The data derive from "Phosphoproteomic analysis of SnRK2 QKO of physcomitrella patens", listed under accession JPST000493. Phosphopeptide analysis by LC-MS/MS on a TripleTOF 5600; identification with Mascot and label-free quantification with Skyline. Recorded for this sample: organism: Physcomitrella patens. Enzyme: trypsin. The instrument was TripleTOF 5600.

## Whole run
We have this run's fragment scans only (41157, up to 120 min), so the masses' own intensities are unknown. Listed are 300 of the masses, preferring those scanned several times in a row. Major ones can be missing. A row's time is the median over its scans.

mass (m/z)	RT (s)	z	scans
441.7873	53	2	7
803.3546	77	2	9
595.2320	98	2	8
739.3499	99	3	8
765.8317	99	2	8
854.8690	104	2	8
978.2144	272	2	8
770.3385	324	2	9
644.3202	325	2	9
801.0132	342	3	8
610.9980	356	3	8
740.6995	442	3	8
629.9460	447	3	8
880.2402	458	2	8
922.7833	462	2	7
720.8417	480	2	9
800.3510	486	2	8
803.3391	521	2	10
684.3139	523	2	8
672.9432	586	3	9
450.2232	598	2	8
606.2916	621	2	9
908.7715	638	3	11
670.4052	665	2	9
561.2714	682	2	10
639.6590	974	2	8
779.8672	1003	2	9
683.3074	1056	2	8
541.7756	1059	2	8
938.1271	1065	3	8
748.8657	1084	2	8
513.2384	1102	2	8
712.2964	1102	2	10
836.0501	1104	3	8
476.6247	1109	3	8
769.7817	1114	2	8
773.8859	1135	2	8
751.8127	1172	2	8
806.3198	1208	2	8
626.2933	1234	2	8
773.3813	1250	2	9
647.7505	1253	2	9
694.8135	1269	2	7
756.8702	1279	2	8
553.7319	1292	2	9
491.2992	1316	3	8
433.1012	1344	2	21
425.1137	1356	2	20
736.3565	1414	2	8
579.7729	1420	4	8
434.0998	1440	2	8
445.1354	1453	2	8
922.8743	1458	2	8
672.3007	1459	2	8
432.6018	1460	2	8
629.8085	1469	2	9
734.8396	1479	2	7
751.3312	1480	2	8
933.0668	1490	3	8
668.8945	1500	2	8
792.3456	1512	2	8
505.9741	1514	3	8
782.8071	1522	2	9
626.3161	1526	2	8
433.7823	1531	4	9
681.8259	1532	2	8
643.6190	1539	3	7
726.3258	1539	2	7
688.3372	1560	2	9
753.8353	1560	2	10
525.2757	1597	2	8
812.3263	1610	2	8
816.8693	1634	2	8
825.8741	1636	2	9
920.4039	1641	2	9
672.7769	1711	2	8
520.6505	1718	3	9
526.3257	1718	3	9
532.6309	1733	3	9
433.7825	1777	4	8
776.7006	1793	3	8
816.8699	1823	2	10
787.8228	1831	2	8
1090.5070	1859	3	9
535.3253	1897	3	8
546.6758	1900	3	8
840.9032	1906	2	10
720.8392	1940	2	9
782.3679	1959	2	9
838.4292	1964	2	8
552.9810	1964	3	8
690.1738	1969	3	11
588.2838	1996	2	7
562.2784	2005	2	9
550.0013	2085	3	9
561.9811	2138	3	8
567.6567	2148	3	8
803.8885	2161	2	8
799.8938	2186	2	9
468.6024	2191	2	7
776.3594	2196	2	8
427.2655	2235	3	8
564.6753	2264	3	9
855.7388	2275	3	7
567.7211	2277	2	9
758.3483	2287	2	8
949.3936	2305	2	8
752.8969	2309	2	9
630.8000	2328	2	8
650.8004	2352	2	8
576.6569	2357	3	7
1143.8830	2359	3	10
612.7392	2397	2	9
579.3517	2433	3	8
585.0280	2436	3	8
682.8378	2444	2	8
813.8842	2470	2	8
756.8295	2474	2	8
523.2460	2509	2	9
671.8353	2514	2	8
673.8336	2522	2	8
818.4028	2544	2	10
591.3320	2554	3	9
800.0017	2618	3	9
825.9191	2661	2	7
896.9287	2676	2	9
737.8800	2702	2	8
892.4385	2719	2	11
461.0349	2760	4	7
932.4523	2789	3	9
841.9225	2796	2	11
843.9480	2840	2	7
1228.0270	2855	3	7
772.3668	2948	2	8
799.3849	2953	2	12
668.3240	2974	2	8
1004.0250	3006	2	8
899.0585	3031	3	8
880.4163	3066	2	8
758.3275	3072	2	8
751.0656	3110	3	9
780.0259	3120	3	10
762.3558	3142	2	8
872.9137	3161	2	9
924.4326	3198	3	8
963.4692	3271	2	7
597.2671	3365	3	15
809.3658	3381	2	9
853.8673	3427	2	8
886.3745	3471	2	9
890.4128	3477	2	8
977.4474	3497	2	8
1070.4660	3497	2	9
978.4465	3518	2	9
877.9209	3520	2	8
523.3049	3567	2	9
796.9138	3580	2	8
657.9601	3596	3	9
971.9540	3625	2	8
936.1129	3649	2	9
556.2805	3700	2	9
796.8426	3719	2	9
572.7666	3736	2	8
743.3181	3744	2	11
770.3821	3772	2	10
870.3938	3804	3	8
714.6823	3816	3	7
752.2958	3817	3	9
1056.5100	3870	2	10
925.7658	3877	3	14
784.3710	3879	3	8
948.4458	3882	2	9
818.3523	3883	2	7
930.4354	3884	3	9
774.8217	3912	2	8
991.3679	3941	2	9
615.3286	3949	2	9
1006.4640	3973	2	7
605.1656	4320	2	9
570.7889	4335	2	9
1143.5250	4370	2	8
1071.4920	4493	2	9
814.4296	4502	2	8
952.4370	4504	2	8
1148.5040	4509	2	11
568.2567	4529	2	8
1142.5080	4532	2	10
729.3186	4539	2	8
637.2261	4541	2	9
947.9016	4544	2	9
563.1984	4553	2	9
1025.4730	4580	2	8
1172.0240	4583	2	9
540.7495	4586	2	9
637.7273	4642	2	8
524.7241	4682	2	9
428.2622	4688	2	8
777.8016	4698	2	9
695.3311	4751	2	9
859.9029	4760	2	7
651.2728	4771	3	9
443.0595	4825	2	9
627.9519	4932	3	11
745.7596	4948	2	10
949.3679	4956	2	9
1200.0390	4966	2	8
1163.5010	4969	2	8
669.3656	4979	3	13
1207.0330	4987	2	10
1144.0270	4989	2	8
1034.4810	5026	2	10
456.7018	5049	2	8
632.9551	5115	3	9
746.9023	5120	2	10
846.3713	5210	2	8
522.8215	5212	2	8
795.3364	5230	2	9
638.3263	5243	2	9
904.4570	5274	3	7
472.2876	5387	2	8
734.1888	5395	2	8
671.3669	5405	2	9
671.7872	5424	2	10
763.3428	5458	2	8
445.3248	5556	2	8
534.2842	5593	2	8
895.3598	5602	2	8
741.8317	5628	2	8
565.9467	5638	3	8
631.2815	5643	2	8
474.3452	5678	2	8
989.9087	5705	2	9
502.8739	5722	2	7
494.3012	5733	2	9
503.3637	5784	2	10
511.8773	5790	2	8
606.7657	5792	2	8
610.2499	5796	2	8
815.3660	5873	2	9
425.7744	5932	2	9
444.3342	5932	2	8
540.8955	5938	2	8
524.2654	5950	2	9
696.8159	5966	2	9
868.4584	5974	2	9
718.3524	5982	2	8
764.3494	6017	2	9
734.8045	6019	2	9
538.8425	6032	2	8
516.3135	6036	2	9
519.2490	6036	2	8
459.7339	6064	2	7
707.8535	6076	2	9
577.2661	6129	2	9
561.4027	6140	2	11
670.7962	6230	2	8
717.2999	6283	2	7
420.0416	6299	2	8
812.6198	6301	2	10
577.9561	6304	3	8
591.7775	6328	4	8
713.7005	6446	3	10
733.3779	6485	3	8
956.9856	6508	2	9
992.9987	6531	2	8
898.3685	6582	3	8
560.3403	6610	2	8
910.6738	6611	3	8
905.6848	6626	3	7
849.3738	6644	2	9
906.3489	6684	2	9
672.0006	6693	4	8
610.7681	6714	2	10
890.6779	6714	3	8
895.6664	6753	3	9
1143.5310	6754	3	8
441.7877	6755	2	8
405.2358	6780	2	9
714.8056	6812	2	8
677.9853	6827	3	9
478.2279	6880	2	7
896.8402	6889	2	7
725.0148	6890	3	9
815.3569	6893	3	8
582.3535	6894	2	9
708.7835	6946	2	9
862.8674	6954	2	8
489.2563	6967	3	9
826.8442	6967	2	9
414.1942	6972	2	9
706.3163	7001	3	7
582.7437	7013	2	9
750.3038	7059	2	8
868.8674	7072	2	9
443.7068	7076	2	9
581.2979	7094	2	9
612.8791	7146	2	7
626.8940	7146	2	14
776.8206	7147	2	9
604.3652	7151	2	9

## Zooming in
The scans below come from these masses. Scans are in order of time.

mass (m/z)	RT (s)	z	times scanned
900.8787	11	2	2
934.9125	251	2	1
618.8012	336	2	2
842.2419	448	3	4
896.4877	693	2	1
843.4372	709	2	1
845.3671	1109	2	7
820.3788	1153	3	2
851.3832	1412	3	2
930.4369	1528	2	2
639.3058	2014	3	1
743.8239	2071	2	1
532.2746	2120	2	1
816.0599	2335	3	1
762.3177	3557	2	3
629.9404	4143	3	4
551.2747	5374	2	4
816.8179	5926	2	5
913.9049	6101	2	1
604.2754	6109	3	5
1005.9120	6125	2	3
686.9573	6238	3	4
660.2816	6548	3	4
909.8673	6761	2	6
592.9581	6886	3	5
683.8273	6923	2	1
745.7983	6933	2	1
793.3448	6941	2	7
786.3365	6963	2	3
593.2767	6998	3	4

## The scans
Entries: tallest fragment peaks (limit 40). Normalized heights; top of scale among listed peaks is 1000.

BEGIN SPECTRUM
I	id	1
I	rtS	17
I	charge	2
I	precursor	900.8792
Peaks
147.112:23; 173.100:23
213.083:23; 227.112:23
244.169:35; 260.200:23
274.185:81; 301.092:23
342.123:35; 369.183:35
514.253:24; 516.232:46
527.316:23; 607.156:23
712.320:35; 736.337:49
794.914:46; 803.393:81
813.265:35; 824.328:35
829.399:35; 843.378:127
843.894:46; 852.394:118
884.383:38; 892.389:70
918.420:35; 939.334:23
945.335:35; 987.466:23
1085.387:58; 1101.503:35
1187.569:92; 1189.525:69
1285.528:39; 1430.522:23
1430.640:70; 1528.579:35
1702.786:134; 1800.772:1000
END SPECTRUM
Peptide call: GVTEES(ph)LSDGEDNQLK 0.55; alternatively GVTEESLS(ph)DGEDNQLK 0.35
The doubt is over which residue is modified.
Assignments, assuming the first: y1 at 147.112, y2 at 260.200, b4-H2O at 369.183, b5 at 516.232, y7 at 803.393, y8 at 918.420, y10-NH3 at 1101.503, y11-H3PO4 at 1187.569, y11 at 1285.528, precursor at 1800.772

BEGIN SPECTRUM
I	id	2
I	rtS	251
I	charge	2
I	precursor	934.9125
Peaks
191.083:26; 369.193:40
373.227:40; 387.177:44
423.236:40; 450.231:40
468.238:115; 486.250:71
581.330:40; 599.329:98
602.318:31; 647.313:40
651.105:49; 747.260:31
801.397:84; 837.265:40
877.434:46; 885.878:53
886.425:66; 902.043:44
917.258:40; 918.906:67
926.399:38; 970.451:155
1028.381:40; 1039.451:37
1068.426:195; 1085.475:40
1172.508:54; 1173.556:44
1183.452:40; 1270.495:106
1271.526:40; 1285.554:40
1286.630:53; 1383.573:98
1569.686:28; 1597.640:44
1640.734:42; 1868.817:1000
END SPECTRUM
Peptide call: EVASVISDPASSSGET(ph)PR 0.55; alternatively EVASVISDPASSS(ph)GETPR 0.15; alternatively EVASVISDPASS(ph)SGETPR 0.10; alternatively EVASVISDPAS(ph)SSGETPR 0.10
The doubt is over which residue is modified.
Assignments, assuming the first: b5-H2O at 468.238, b5 at 486.250, b6-H2O at 581.330, b6 at 599.329, b8 at 801.397, precursor-NH3++ at 926.399, y10-H3PO4 at 970.451, y10 at 1068.426, y11-H3PO4 at 1085.475, y12-H3PO4 at 1172.508, y11 at 1183.452, y12 at 1270.495, y13 at 1383.573, y15 at 1569.686, b16 at 1597.640, y16 at 1640.734, precursor at 1868.817

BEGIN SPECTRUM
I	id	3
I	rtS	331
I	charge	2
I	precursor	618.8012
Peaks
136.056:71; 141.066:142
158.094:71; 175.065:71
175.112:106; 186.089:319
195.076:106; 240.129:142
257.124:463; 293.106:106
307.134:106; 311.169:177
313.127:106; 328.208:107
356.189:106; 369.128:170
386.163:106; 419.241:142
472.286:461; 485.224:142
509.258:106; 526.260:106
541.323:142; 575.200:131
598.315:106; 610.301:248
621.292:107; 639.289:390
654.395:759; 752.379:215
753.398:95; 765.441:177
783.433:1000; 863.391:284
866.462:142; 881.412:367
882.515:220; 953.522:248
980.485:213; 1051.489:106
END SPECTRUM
Peptide call: ANAVELS(ph)PISR 0.99
Assignments: a2 at 158.094, b2 at 186.089, b3 at 257.124, b4 at 356.189, y4 at 472.286, y9++ at 526.260, b6 at 598.315, precursor-NH3++ at 610.301, y5 at 639.289, y6-H3PO4 at 654.395, y6 at 752.379, y7-H3PO4 at 783.433, y7-H2O at 863.391, y7 at 881.412, y8-H3PO4 at 882.515, y8 at 980.485

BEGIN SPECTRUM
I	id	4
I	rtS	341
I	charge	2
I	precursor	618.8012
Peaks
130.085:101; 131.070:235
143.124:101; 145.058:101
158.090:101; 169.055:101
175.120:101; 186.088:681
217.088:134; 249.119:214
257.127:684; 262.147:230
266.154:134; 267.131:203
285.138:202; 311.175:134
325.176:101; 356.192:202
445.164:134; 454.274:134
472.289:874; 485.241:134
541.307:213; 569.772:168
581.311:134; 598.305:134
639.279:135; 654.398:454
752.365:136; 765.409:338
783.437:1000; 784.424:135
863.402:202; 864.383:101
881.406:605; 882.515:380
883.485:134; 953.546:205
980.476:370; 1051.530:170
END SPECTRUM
The same precursor as scan 3 and at about the same time. Recurring here: that scan's b2, b3, b4, y4, y5, y6, y7 and y8.
Peptide call: ANAVELS(ph)PISR 0.99
Assignments: a2 at 158.090, y1 at 175.120, b2 at 186.088, b3 at 257.127, y2 at 262.147, b4 at 356.192, y4-H2O at 454.274, y4 at 472.289, b5 at 485.241, y5-H3PO4 at 541.307, y5 at 639.279, y6-H3PO4 at 654.398, y6 at 752.365, y7-H3PO4 at 783.437, y7-H2O at 863.402, y7-NH3 at 864.383, y7 at 881.406, y8-H3PO4 at 882.515, y9-H3PO4 at 953.546, y8 at 980.476, y9 at 1051.530

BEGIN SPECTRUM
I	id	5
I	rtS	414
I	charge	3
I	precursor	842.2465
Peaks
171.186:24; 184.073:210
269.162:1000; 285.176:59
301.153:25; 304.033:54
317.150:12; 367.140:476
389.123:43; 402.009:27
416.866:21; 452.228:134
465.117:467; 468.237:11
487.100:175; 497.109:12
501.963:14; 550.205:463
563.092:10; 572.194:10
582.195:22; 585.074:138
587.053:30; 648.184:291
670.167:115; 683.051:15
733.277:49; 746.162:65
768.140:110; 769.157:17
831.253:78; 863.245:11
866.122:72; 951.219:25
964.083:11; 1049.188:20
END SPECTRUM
Peptide call: unknown

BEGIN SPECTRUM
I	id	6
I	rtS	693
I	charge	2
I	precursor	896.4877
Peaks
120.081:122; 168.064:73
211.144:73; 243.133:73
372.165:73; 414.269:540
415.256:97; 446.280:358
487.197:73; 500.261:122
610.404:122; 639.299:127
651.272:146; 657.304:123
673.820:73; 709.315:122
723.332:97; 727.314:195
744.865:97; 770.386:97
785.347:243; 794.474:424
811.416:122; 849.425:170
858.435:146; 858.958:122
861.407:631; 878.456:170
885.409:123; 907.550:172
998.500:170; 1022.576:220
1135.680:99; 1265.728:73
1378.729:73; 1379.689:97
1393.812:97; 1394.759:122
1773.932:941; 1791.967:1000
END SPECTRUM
Peptide call: DGLLEEIDLPSPVPLGK 0.90
Assignments: y4 at 414.269, int EEID at 487.197, y6 at 610.404, b6-H2O at 639.299, b6 at 657.304, b7 at 770.386, y8 at 794.474, b8 at 885.409, y9 at 907.550, b9 at 998.500, y10 at 1022.576, y11 at 1135.680, b13 at 1378.729, precursor at 1791.967

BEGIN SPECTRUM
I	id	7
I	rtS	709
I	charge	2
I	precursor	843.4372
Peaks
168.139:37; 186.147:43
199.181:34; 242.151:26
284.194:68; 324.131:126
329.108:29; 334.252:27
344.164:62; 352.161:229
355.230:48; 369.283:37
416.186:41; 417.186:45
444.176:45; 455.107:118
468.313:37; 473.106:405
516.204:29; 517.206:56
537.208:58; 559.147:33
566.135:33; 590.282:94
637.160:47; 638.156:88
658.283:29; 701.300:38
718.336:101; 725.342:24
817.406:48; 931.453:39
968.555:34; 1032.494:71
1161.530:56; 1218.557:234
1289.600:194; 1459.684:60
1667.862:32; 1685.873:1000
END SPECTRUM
Peptide call: LIGLAGETNVQGEEQK 0.99
Assignments: a2 at 199.181, int GLA at 242.151, b3 at 284.194, int IGLA at 355.230, int QGEE at 444.176, b5 at 468.313, y5 at 590.282, y6-NH3 at 701.300, y6 at 718.336, y7 at 817.406, y8 at 931.453, b10 at 968.555, y9 at 1032.494, y10 at 1161.530, y11 at 1218.557, y12 at 1289.600, y14 at 1459.684, precursor at 1685.873

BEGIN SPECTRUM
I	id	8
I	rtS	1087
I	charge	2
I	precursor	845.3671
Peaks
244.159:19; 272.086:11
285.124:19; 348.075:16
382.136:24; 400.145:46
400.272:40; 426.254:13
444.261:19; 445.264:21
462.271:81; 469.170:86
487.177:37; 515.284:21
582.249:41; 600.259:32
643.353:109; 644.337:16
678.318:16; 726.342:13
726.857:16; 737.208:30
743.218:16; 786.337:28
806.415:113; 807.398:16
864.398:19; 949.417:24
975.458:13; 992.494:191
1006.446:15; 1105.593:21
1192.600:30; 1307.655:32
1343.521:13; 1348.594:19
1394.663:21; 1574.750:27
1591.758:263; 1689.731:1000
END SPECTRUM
Peptide call: S(ph)AGSDSIWYGADRPK 0.98
Assignments: b4-H3PO4 at 285.124, b5-H3PO4 at 400.145, y3 at 400.272, b6-H3PO4 at 487.177, y4 at 515.284, b7-H3PO4 at 600.259, y6 at 643.353, y13++ at 726.342, b8-H3PO4 at 786.337, y7 at 806.415, b9-H3PO4 at 949.417, y8-NH3 at 975.458, y8 at 992.494, b10-H3PO4 at 1006.446, y9 at 1105.593, y10 at 1192.600, y11 at 1307.655, b13-H3PO4 at 1348.594, y12 at 1394.663, precursor at 1689.731

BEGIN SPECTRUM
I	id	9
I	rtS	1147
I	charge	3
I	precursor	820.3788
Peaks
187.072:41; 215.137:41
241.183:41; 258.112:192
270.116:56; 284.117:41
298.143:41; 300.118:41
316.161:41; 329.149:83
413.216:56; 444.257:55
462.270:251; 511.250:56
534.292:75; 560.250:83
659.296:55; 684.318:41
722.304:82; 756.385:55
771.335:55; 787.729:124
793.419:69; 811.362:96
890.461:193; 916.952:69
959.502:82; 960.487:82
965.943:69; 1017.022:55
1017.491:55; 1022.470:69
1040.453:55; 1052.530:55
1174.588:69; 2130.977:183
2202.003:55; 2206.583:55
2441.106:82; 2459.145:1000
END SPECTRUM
Peptide call: AGEASLDSLDEVSKS(ph)PTSATANTK 0.80; alternatively AGEASLDSLDEVS(ph)KSPTSATANTK 0.05
The doubt is over which residue is modified.
Assignments, assuming the first: b3 at 258.112, b4 at 329.149, b6-H2O at 511.250, y5 at 534.292, precursor-H3PO4+++ at 787.729, y8 at 793.419, y9 at 890.461, y18-H3PO4++ at 916.952, y10-H3PO4 at 959.502, y18++ at 965.943, y20-H3PO4++ at 1017.022, y19++ at 1022.470, b21-H2O++ at 1040.453, y21-H3PO4++ at 1052.530, y12-H3PO4 at 1174.588, y20 at 2130.977, y21 at 2202.003, precursor at 2459.145

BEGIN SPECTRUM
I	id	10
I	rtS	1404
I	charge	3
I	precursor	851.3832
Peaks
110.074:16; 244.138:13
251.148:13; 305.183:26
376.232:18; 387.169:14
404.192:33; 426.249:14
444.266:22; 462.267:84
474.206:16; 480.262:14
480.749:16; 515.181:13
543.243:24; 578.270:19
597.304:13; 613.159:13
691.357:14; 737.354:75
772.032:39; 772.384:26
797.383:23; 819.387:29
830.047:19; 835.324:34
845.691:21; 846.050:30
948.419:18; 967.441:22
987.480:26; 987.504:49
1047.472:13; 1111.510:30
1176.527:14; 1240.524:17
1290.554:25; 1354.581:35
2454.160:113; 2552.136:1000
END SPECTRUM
Peptide call: GT(ph)PIRDDLHINEGSEM(ox)LGSESAK 0.90
Assignments: imm(H) at 110.074, y3 at 305.183, b9++ at 543.243, y6 at 578.270, y7 at 691.357, b7-H3PO4 at 737.354, precursor-CH4SO+++ at 830.047, b7 at 835.324, precursor-NH3+++ at 845.691, b8 at 948.419, y9 at 967.441, b9-H3PO4 at 987.504, y11 at 1111.510, y12 at 1240.524, y13 at 1354.581, precursor at 2552.136

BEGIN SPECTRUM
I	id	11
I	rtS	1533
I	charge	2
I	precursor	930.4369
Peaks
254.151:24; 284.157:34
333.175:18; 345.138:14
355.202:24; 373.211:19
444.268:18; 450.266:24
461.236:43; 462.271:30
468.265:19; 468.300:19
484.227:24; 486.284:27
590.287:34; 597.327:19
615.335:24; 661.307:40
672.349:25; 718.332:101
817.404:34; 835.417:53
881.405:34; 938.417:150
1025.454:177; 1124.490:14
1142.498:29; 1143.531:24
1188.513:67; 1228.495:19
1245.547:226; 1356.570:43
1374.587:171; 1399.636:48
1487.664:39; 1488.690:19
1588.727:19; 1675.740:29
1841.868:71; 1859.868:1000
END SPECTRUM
Peptide call: ALSTLEGYSGYGAEQGEK 0.99
Assignments: b3-H2O at 254.151, y3 at 333.175, b4-H2O at 355.202, b4 at 373.211, y4 at 461.236, b5 at 486.284, y5 at 590.287, b6-H2O at 597.327, b6 at 615.335, y6 at 661.307, b7 at 672.349, y7 at 718.332, b8-H2O at 817.404, b8 at 835.417, y8 at 881.405, y9 at 938.417, y10 at 1025.454, y11 at 1188.513, y12-NH3 at 1228.495, y12 at 1245.547, y13-H2O at 1356.570, y13 at 1374.587, b14 at 1399.636, y14 at 1487.664, y15 at 1588.727, y16 at 1675.740, precursor at 1859.868

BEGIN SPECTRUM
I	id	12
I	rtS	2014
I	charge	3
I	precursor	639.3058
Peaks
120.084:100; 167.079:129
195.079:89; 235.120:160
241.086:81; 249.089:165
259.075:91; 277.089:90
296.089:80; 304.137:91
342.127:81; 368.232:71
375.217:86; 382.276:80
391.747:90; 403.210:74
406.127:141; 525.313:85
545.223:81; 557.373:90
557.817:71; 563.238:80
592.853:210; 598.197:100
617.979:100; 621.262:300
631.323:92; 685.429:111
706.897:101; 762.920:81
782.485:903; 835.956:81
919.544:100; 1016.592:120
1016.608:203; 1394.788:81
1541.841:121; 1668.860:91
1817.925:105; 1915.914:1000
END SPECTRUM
Peptide call: M(ox)EEEVVS(ph)PHPQGLLVR 0.99
Assignments: int PH at 235.120, a2 at 249.089, b2-H2O at 259.075, b2 at 277.089, b3-CH4SO at 342.127, y7++ at 391.747, b3 at 406.127, y5 at 557.373, y11-H3PO4++ at 592.853, y6 at 685.429, y13-H3PO4++ at 706.897, y7 at 782.485, y8 at 919.544, y9 at 1016.592, y14-H3PO4 at 1541.841

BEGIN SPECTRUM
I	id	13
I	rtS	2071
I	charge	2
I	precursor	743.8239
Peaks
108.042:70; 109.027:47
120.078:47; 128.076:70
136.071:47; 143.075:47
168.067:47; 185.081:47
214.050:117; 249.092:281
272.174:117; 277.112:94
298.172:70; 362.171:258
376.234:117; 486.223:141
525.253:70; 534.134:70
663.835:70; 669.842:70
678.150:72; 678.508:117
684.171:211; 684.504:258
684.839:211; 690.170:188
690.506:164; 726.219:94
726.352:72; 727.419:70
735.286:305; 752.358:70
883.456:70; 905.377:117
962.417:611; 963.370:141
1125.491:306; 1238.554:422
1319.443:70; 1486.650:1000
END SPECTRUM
Peptide call: TM(ox)LYGGIYGY(ph)PR 0.50; alternatively TM(ox)LYGGIY(ph)GYPR 0.45
The doubt is over which residue is modified.
Assignments, assuming the first: b2 at 249.092, y2 at 272.174, b3 at 362.171, y5 at 735.286, b7 at 752.358, y7 at 905.377, y8 at 962.417, y9 at 1125.491, y10 at 1238.554, precursor at 1486.650

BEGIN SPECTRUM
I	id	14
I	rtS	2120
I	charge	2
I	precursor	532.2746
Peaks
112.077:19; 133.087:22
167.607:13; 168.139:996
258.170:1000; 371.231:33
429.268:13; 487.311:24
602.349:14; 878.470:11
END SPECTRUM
Peptide call: ANFELVGEGK 0.60
Assignments: y6 at 602.349, y8 at 878.470

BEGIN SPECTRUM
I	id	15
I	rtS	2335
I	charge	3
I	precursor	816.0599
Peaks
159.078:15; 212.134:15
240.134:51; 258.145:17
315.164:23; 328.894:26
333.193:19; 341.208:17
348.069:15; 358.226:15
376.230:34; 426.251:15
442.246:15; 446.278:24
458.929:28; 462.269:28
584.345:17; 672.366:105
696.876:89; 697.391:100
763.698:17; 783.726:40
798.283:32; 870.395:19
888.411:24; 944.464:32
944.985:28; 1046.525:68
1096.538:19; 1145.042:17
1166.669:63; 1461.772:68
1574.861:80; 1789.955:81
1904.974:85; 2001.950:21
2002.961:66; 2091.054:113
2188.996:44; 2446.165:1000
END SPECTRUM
Peptide call: GTVGEDSQLS(ph)PEPQRIPEITGR 0.95
Assignments: b2 at 159.078, b3-H2O at 240.134, b3 at 258.145, b4 at 315.164, y3 at 333.193, y4 at 446.278, y8-H2O++ at 462.269, y6 at 672.366, y12++ at 696.876, b9-NH3 at 870.395, y16++ at 944.464, y10 at 1166.669, y13-H3PO4 at 1461.772, y14-H3PO4 at 1574.861, y16-H3PO4 at 1789.955, y17-H3PO4 at 1904.974, y17 at 2002.961, y19-H3PO4 at 2091.054, y19 at 2188.996, precursor at 2446.165

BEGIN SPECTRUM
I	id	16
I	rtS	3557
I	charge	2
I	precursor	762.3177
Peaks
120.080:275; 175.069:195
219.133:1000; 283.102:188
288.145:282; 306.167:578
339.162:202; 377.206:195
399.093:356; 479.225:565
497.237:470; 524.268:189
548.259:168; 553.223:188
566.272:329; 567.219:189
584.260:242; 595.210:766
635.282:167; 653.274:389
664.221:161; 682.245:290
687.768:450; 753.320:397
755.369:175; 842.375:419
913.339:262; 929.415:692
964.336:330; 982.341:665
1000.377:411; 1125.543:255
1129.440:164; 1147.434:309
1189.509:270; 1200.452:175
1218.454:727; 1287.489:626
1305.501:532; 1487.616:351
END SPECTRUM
Peptide call: SGSS(ph)PVSSGSSFASSL 0.80; alternatively S(ph)GSSPVSSGSSFASSL 0.10; alternatively SGS(ph)SPVSSGSSFASSL 0.10
The doubt is over which residue is modified.
Assignments, assuming the first: imm(F) at 120.080, y2 at 219.133, y3 at 306.167, y4 at 377.206, b4 at 399.093, b6-H3PO4 at 497.237, y5 at 524.268, a6 at 567.219, b7-H3PO4 at 584.260, b6 at 595.210, b7-H2O at 664.221, b7 at 682.245, precursor-H2O++ at 753.320, y8 at 755.369, y9 at 842.375, b10 at 913.339, y10 at 929.415, b11-H2O at 982.341, b11 at 1000.377, y12 at 1125.543, b12-H2O at 1129.440, b12 at 1147.434, b13-H2O at 1200.452, b13 at 1218.454, b14-H2O at 1287.489, b14 at 1305.501

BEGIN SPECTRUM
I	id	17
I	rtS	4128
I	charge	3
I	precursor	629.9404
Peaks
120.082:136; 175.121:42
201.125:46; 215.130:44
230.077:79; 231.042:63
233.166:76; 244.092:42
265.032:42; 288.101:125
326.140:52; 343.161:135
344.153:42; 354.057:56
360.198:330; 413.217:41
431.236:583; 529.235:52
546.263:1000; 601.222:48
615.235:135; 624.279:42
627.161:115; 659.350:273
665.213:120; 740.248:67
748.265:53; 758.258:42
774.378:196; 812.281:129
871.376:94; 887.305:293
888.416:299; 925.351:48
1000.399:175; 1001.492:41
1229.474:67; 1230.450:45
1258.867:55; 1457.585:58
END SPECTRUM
Peptide call: MC(gsh)SLFINDLDAGAGR 0.85
Assignments: imm(F) at 120.082, y1 at 175.121, int SL at 201.125, int ND at 230.077, int DAG at 244.092, int IND at 343.161, y4 at 360.198, y5 at 431.236, y6-NH3 at 529.235, y6 at 546.263, b3 at 627.161, y7 at 659.350, b4 at 740.248, y8 at 774.378, y9-NH3 at 871.376, b5 at 887.305, y9 at 888.416, b6 at 1000.399, y10 at 1001.492, b8 at 1229.474, b10 at 1457.585

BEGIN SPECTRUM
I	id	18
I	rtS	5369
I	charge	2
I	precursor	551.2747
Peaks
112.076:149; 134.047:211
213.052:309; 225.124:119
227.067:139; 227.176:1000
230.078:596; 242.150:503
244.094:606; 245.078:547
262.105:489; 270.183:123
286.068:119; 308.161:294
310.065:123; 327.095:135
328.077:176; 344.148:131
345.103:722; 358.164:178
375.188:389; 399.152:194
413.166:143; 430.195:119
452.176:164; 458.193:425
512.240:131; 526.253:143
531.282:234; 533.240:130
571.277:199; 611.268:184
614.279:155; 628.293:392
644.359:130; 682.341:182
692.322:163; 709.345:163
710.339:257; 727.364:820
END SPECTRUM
Peptide call: NDDLLGVLQD 0.99
Assignments: y1 at 134.047, b2-NH3 at 213.052, int LL at 227.176, b2 at 230.078, int LQ at 242.150, y2-H2O at 244.094, y2-NH3 at 245.078, y2 at 262.105, int LGV at 270.183, b3-H2O at 327.095, b3-NH3 at 328.077, int DDL at 344.148, b3 at 345.103, y3-NH3 at 358.164, y3 at 375.188, a4 at 430.195, b4 at 458.193, y5 at 531.282, b5 at 571.277, b6-NH3 at 611.268, b6 at 628.293, y6 at 644.359, b7-H2O at 709.345, b7-NH3 at 710.339, b7 at 727.364

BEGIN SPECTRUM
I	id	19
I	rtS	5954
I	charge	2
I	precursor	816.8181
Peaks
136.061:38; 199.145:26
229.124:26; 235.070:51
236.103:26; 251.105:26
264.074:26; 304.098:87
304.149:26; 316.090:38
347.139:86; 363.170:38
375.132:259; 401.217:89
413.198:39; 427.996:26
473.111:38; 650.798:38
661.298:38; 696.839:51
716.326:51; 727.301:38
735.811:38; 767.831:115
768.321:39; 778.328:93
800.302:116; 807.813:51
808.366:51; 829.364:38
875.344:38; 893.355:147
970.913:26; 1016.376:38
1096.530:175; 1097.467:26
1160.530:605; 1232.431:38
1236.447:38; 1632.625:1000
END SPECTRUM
Peptide call: SM(ox)S(ph)APGLDTM(ox)EPER 0.85
Assignments: b3-H3PO4 at 304.098, b4-H3PO4 at 375.132, y3 at 401.217, b4 at 473.111, y12-H3PO4++ at 650.798, precursor-H3PO4++ at 767.831, y6 at 778.328, precursor-H2O++ at 807.813, y7-H2O at 875.344, y7 at 893.355, y10-CH4SO at 1096.530, y10 at 1160.530, b11 at 1232.431, precursor at 1632.625

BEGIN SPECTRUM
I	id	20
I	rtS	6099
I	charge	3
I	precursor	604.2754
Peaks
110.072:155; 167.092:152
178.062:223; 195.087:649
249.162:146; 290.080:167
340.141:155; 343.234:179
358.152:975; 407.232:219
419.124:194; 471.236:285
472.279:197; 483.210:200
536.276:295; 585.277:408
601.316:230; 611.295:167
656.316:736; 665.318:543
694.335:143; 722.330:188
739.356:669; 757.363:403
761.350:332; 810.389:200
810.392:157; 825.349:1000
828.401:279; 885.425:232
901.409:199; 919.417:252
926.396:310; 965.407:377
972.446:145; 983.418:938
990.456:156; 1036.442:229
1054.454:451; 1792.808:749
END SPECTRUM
Peptide call: GHYLNATAGTC(cam)EEM(ox)IK 0.50; alternatively GHYLNATAGTC(cam)EEM(ox)LK 0.50
Leucine and isoleucine cannot be told apart here.
Assignments, assuming the first: imm(H) at 110.072, a2 at 167.092, b2 at 195.087, int C(cam)E at 290.080, b3-H2O at 340.141, y3-CH4SO at 343.234, b3 at 358.152, y3 at 407.232, int C(cam)EE at 419.124, b4 at 471.236, y4-CH4SO at 472.279, y8-H2O++ at 483.210, y4 at 536.276, b5 at 585.277, y5-CH4SO at 601.316, b6 at 656.316, y5 at 665.318, b7-H2O at 739.356, b7 at 757.363, y6-CH4SO at 761.350, b8-H2O at 810.389, y6 at 825.349, b8 at 828.401, b9 at 885.425, y8-CH4SO at 919.417, y7 at 926.396, y8-H2O at 965.407, y8 at 983.418, y9-CH4SO at 990.456, y9-H2O at 1036.442, y9 at 1054.454

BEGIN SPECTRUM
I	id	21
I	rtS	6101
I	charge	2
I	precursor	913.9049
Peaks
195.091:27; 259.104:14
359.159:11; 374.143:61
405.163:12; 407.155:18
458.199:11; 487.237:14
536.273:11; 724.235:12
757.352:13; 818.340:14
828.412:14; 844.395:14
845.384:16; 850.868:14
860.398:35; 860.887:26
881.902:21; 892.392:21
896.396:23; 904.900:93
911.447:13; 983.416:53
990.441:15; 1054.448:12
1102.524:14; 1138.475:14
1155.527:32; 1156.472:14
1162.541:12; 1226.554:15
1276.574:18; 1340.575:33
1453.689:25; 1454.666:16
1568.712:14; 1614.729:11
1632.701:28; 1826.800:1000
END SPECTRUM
Peptide call: unassigned

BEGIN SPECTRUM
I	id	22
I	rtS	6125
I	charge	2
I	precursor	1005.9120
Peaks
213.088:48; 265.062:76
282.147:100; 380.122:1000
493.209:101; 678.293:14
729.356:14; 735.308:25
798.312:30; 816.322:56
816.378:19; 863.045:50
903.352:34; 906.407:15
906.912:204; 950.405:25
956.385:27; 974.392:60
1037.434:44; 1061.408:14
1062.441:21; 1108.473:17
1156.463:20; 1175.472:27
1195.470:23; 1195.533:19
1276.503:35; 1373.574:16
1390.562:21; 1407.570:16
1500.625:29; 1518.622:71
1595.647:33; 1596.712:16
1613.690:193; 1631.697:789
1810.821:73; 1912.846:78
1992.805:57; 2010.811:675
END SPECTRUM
Peptide call: SGGGSGGGGGGGASASNTGGQIPS(ph)P 0.90
Assignments: y2-H2O at 265.062, y3-H3PO4 at 282.147, y3 at 380.122, y4 at 493.209, y6 at 678.293, y7 at 735.308, b13-H2O at 798.312, b13 at 816.322, b14 at 903.352, y9 at 950.405, b15-H2O at 956.385, b15 at 974.392, y10 at 1037.434, b16 at 1061.408, y11 at 1108.473, b17 at 1175.472, b18 at 1276.503, b20 at 1390.562, b21-H2O at 1500.625, b21 at 1518.622, b22-H2O at 1613.690, b22 at 1631.697, precursor at 2010.811

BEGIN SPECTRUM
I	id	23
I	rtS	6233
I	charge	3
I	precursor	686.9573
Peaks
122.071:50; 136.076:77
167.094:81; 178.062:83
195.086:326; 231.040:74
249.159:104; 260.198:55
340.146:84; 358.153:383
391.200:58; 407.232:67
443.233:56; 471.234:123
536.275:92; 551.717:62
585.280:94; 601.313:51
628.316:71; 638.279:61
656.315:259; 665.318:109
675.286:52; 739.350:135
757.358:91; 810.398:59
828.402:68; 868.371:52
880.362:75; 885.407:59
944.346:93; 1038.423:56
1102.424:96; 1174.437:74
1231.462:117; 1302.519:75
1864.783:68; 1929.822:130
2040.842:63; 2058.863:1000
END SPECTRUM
Peptide call: GHYLNATAGTC(gsh)EEM(ox)IK 0.45; alternatively GHYLNATAGTC(gsh)EEM(ox)LK 0.45
Leucine and isoleucine cannot be told apart here.
Assignments, assuming the first: imm(Y) at 136.076, a2 at 167.094, b2 at 195.086, y2 at 260.198, b3-H2O at 340.146, b3 at 358.153, int YLN at 391.200, y3 at 407.232, b4 at 471.234, y4 at 536.275, b5 at 585.280, a6 at 628.316, b6 at 656.315, y5 at 665.318, b7-H2O at 739.350, b7 at 757.358, b8-H2O at 810.398, b8 at 828.402, b9 at 885.407, y7 at 1174.437, y8 at 1231.462, y9 at 1302.519, y14 at 1864.783, precursor at 2058.863

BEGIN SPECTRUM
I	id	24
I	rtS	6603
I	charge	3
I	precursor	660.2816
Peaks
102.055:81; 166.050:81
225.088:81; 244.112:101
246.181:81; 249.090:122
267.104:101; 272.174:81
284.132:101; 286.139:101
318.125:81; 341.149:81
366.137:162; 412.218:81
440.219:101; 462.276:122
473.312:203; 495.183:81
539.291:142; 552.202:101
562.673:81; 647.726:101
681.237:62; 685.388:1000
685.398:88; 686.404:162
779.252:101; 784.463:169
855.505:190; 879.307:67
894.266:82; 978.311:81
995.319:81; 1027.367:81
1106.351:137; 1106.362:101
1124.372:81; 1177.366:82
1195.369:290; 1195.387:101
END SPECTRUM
Peptide call: HS(ph)ESEEDTEAVPDAGVVK 0.50; alternatively HSES(ph)EEDTEAVPDAGVVK 0.35
The doubt is over which residue is modified.
Assignments, assuming the first: imm(E) at 102.055, y2 at 246.181, int PDAG at 341.149, int PDAGV at 440.219, y5 at 473.312, b5-H3PO4 at 552.202, b9++ at 562.673, b11++ at 647.726, b6-H3PO4 at 681.237, y7 at 685.388, y8 at 784.463, y9 at 855.505, b7 at 894.266, b8 at 995.319, b9-H2O at 1106.351, b9 at 1124.372, b10-H2O at 1177.366, b10 at 1195.387

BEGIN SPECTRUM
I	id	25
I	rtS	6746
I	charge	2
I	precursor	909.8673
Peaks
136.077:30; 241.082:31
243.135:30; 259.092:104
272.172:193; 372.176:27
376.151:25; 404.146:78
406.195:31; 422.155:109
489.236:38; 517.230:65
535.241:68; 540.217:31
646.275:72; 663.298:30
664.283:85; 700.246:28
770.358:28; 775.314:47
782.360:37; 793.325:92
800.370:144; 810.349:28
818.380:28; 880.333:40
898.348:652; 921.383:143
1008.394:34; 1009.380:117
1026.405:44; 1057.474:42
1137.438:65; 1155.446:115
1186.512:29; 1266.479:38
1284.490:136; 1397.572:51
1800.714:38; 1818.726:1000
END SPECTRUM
Peptide call: EEYLEEQPTC(cam)ST(ph)PR 0.80; alternatively EEYLEEQPTC(cam)S(ph)TPR 0.20
The doubt is over which residue is modified.
Assignments, assuming the first: imm(Y) at 136.077, b2-H2O at 241.082, int LE at 243.135, b2 at 259.092, y2 at 272.172, int LEE at 372.176, b3-H2O at 404.146, int EYL at 406.195, b3 at 422.155, b4-H2O at 517.230, b4 at 535.241, y4 at 540.217, b5-H2O at 646.275, b5 at 664.283, y5 at 700.246, b6-H2O at 775.314, b6 at 793.325, y7-H3PO4 at 800.370, y7-H2O at 880.333, y7 at 898.348, b7 at 921.383, y8-H2O at 1008.394, y8-NH3 at 1009.380, y8 at 1026.405, y9-H3PO4 at 1057.474, y9-H2O at 1137.438, y9 at 1155.446, y10-H3PO4 at 1186.512, y10-H2O at 1266.479, y10 at 1284.490, y11 at 1397.572, precursor at 1818.726

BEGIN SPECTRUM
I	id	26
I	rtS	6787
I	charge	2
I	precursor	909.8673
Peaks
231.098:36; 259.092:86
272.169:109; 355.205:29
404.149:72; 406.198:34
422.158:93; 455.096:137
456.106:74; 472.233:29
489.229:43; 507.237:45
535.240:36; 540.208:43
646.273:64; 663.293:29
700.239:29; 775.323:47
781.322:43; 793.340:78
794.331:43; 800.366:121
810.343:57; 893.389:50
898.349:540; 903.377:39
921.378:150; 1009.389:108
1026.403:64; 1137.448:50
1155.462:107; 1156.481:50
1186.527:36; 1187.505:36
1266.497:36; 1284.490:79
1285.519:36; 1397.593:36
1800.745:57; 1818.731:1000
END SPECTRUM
Peptide call: EEYLEEQPTC(cam)ST(ph)PR 0.90; alternatively EEYLEEQPTC(cam)S(ph)TPR 0.10
The doubt is over which residue is modified.
Assignments, assuming the first: a2 at 231.098, b2 at 259.092, y2 at 272.169, y3-H3PO4 at 355.205, b3-H2O at 404.149, int EYL at 406.198, b3 at 422.158, b4 at 535.240, y4 at 540.208, b5-H2O at 646.273, y5 at 700.239, b6-H2O at 775.323, b6 at 793.340, y7-H3PO4 at 800.366, a7 at 893.389, y7 at 898.349, b7-H2O at 903.377, b7 at 921.378, y8-NH3 at 1009.389, y8 at 1026.403, y9-H2O at 1137.448, y9 at 1155.462, y10-H3PO4 at 1186.527, y10-H2O at 1266.497, y10 at 1284.490, y11 at 1397.593, precursor at 1818.731

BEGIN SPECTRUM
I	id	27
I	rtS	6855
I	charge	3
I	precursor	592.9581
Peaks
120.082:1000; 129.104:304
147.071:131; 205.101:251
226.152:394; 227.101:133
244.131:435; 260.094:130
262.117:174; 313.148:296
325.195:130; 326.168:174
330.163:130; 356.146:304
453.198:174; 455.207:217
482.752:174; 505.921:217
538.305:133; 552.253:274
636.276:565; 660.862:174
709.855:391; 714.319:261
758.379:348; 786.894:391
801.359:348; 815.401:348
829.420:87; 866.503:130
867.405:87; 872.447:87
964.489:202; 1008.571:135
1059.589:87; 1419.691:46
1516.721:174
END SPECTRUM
Peptide call: GFGPGSRIIIT(ph)T(ph)RNK 0.40; alternatively GFGPGS(ph)RIIIT(ph)TRNK 0.35; alternatively GFGPGS(ph)RIIITT(ph)RNK 0.15
The doubt is over which residue is modified.
Assignments, assuming the first: imm(F) at 120.082, y1-H2O at 129.104, b2 at 205.101, y2-NH3 at 244.131, b3 at 262.117, b7++ at 330.163, y12+++ at 505.921, y11-H3PO4++ at 660.862, y11++ at 709.855, y12++ at 758.379, y13++ at 786.894, b13 at 1516.721

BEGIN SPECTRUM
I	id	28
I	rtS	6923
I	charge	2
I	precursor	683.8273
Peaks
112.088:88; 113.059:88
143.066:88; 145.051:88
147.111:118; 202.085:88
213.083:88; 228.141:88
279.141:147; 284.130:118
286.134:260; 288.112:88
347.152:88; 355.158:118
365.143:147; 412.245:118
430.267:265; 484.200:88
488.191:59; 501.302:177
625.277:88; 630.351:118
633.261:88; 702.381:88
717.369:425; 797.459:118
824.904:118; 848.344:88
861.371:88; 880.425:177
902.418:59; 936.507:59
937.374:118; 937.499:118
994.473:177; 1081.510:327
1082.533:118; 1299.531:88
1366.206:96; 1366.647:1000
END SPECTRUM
Peptide call: DGLSNYSEAPSVK 0.99
Assignments: y1 at 147.111, b3 at 286.134, b4-H2O at 355.158, int SNY at 365.143, y4-H2O at 412.245, y4 at 430.267, y5 at 501.302, y6 at 630.351, b6-NH3 at 633.261, y7 at 717.369, b8-H2O at 848.344, y8 at 880.425, b9 at 937.374, y9 at 994.473, y10 at 1081.510

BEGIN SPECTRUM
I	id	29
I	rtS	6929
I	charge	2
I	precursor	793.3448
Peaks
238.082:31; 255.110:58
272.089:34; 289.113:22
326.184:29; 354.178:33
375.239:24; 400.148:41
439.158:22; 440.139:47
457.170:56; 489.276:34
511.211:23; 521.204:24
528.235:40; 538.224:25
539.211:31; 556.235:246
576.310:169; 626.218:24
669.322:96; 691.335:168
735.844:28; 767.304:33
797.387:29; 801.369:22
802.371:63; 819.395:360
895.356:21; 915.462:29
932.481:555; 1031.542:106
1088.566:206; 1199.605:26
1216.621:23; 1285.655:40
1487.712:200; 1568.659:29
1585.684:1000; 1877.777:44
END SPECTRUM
Peptide call: SDS(ph)QGVIQDSNSLR 0.80; alternatively S(ph)DSQGVIQDSNSLR 0.20
The doubt is over which residue is modified.
Assignments, assuming the first: b3-H3PO4 at 272.089, int SNS at 289.113, y3 at 375.239, b4-H3PO4 at 400.148, b5-H3PO4 at 457.170, y4 at 489.276, b6-H3PO4 at 556.235, y5 at 576.310, b7-H3PO4 at 669.322, y6 at 691.335, b7 at 767.304, b8-H3PO4 at 797.387, y7-NH3 at 802.371, y7 at 819.395, b8 at 895.356, y8-NH3 at 915.462, y8 at 932.481, y9 at 1031.542, y10 at 1088.566, y11-NH3 at 1199.605, y11 at 1216.621, y12-H3PO4 at 1285.655, precursor at 1585.684

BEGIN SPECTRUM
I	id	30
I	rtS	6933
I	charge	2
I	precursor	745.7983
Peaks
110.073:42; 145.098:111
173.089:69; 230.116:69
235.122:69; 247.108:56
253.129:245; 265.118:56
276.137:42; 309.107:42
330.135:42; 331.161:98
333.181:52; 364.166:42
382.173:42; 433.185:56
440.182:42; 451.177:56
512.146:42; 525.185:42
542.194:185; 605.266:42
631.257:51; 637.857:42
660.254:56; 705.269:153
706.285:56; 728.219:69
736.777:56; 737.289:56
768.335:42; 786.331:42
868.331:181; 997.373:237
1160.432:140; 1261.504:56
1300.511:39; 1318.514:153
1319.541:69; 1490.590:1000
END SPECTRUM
Peptide call: TAGTYEYYC(cam)EPH 0.99
Assignments: imm(H) at 110.073, a2 at 145.098, b2 at 173.089, b3 at 230.116, int TY-H2O at 247.108, y2 at 253.129, int TY at 265.118, b4 at 331.161, y3-H2O at 364.166, y3 at 382.173, y4 at 542.194, b6-H2O at 605.266, y9++ at 631.257, y5 at 705.269, precursor-NH3++ at 737.289, b7-H2O at 768.335, b7 at 786.331, y6 at 868.331, y7 at 997.373, y8 at 1160.432, y9 at 1261.504, y10-H2O at 1300.511, y10 at 1318.514, precursor at 1490.590

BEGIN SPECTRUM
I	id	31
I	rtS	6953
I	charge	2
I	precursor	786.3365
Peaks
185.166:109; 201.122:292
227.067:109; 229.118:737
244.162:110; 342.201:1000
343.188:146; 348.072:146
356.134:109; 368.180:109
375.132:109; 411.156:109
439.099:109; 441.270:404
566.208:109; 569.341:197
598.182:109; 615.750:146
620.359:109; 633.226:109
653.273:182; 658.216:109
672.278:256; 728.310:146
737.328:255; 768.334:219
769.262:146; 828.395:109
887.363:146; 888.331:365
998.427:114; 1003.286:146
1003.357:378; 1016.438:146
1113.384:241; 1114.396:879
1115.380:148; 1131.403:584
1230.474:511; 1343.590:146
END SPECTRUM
Peptide call: DILVQDTEC(cam)SS(ph)PK 0.90; alternatively DILVQDTEC(cam)S(ph)SPK 0.05
The doubt is over which residue is modified.
Assignments, assuming the first: a2 at 201.122, b2 at 229.118, y2 at 244.162, b3 at 342.201, y3 at 411.156, b4 at 441.270, y9++ at 566.208, y10++ at 615.750, y5 at 658.216, y11++ at 672.278, y6-H2O at 769.262, y7 at 888.331, y8 at 1003.357, y9-H2O at 1113.384, y9-NH3 at 1114.396, y9 at 1131.403, y10 at 1230.474

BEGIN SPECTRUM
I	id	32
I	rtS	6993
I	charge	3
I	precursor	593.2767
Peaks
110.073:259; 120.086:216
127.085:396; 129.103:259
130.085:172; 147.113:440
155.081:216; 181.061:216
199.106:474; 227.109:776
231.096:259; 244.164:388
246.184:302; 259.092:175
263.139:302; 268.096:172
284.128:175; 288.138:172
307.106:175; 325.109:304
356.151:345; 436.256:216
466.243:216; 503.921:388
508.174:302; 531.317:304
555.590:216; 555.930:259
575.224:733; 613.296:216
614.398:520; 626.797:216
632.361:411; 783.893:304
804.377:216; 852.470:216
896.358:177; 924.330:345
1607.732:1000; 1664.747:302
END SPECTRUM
Peptide call: LGPEESSGATHVS(ph)TVVK 0.60; alternatively LGPEESSGATHVST(ph)VVK 0.20
The doubt is over which residue is modified.
Assignments, assuming the first: imm(H) at 110.073, y1-H2O at 129.103, y1-NH3 at 130.085, y1 at 147.113, y2 at 246.184, y16+++ at 555.590, y5 at 613.296, y6-H3PO4 at 614.398, y12++ at 626.797, y16-H3PO4++ at 783.893, y15++ at 804.377, y15 at 1607.732, y16 at 1664.747

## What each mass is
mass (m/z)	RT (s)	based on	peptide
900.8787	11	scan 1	GVTEES(ph)LSDGEDNQLK (site uncertain)
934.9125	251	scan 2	EVASVISDPASSSGET(ph)PR (site uncertain)
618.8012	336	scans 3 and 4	ANAVELS(ph)PISR
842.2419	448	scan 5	no label
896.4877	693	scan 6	DGLLEEIDLPSPVPLGK
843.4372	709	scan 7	LIGLAGETNVQGEEQK
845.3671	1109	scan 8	S(ph)AGSDSIWYGADRPK
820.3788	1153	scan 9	AGEASLDSLDEVSKS(ph)PTSATANTK (site uncertain)
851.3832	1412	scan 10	GT(ph)PIRDDLHINEGSEM(ox)LGSESAK
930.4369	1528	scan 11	ALSTLEGYSGYGAEQGEK
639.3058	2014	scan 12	M(ox)EEEVVS(ph)PHPQGLLVR
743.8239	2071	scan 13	TM(ox)LYGGIYGY(ph)PR (site uncertain)
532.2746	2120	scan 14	ANFELVGEGK (uncertain)
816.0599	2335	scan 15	GTVGEDSQLS(ph)PEPQRIPEITGR
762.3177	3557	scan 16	SGSS(ph)PVSSGSSFASSL (site uncertain)
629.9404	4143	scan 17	MC(gsh)SLFINDLDAGAGR
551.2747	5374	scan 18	NDDLLGVLQD
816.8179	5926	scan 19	SM(ox)S(ph)APGLDTM(ox)EPER
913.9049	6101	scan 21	no label
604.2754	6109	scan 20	GHYLNATAGTC(cam)EEM(ox)IK (I or L uncertain)
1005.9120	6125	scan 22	SGGGSGGGGGGGASASNTGGQIPS(ph)P
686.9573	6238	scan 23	GHYLNATAGTC(gsh)EEM(ox)IK (I or L uncertain)
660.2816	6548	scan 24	HS(ph)ESEEDTEAVPDAGVVK (site uncertain)
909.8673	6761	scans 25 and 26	EEYLEEQPTC(cam)ST(ph)PR (site uncertain)
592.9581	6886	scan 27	GFGPGSRIIIT(ph)T(ph)RNK (site uncertain)
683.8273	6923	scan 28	DGLSNYSEAPSVK
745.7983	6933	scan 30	TAGTYEYYC(cam)EPH
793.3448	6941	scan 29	SDS(ph)QGVIQDSNSLR (site uncertain)
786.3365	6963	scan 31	DILVQDTEC(cam)SS(ph)PK (site uncertain)
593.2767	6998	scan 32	LGPEESSGATHVS(ph)TVVK (uncertain)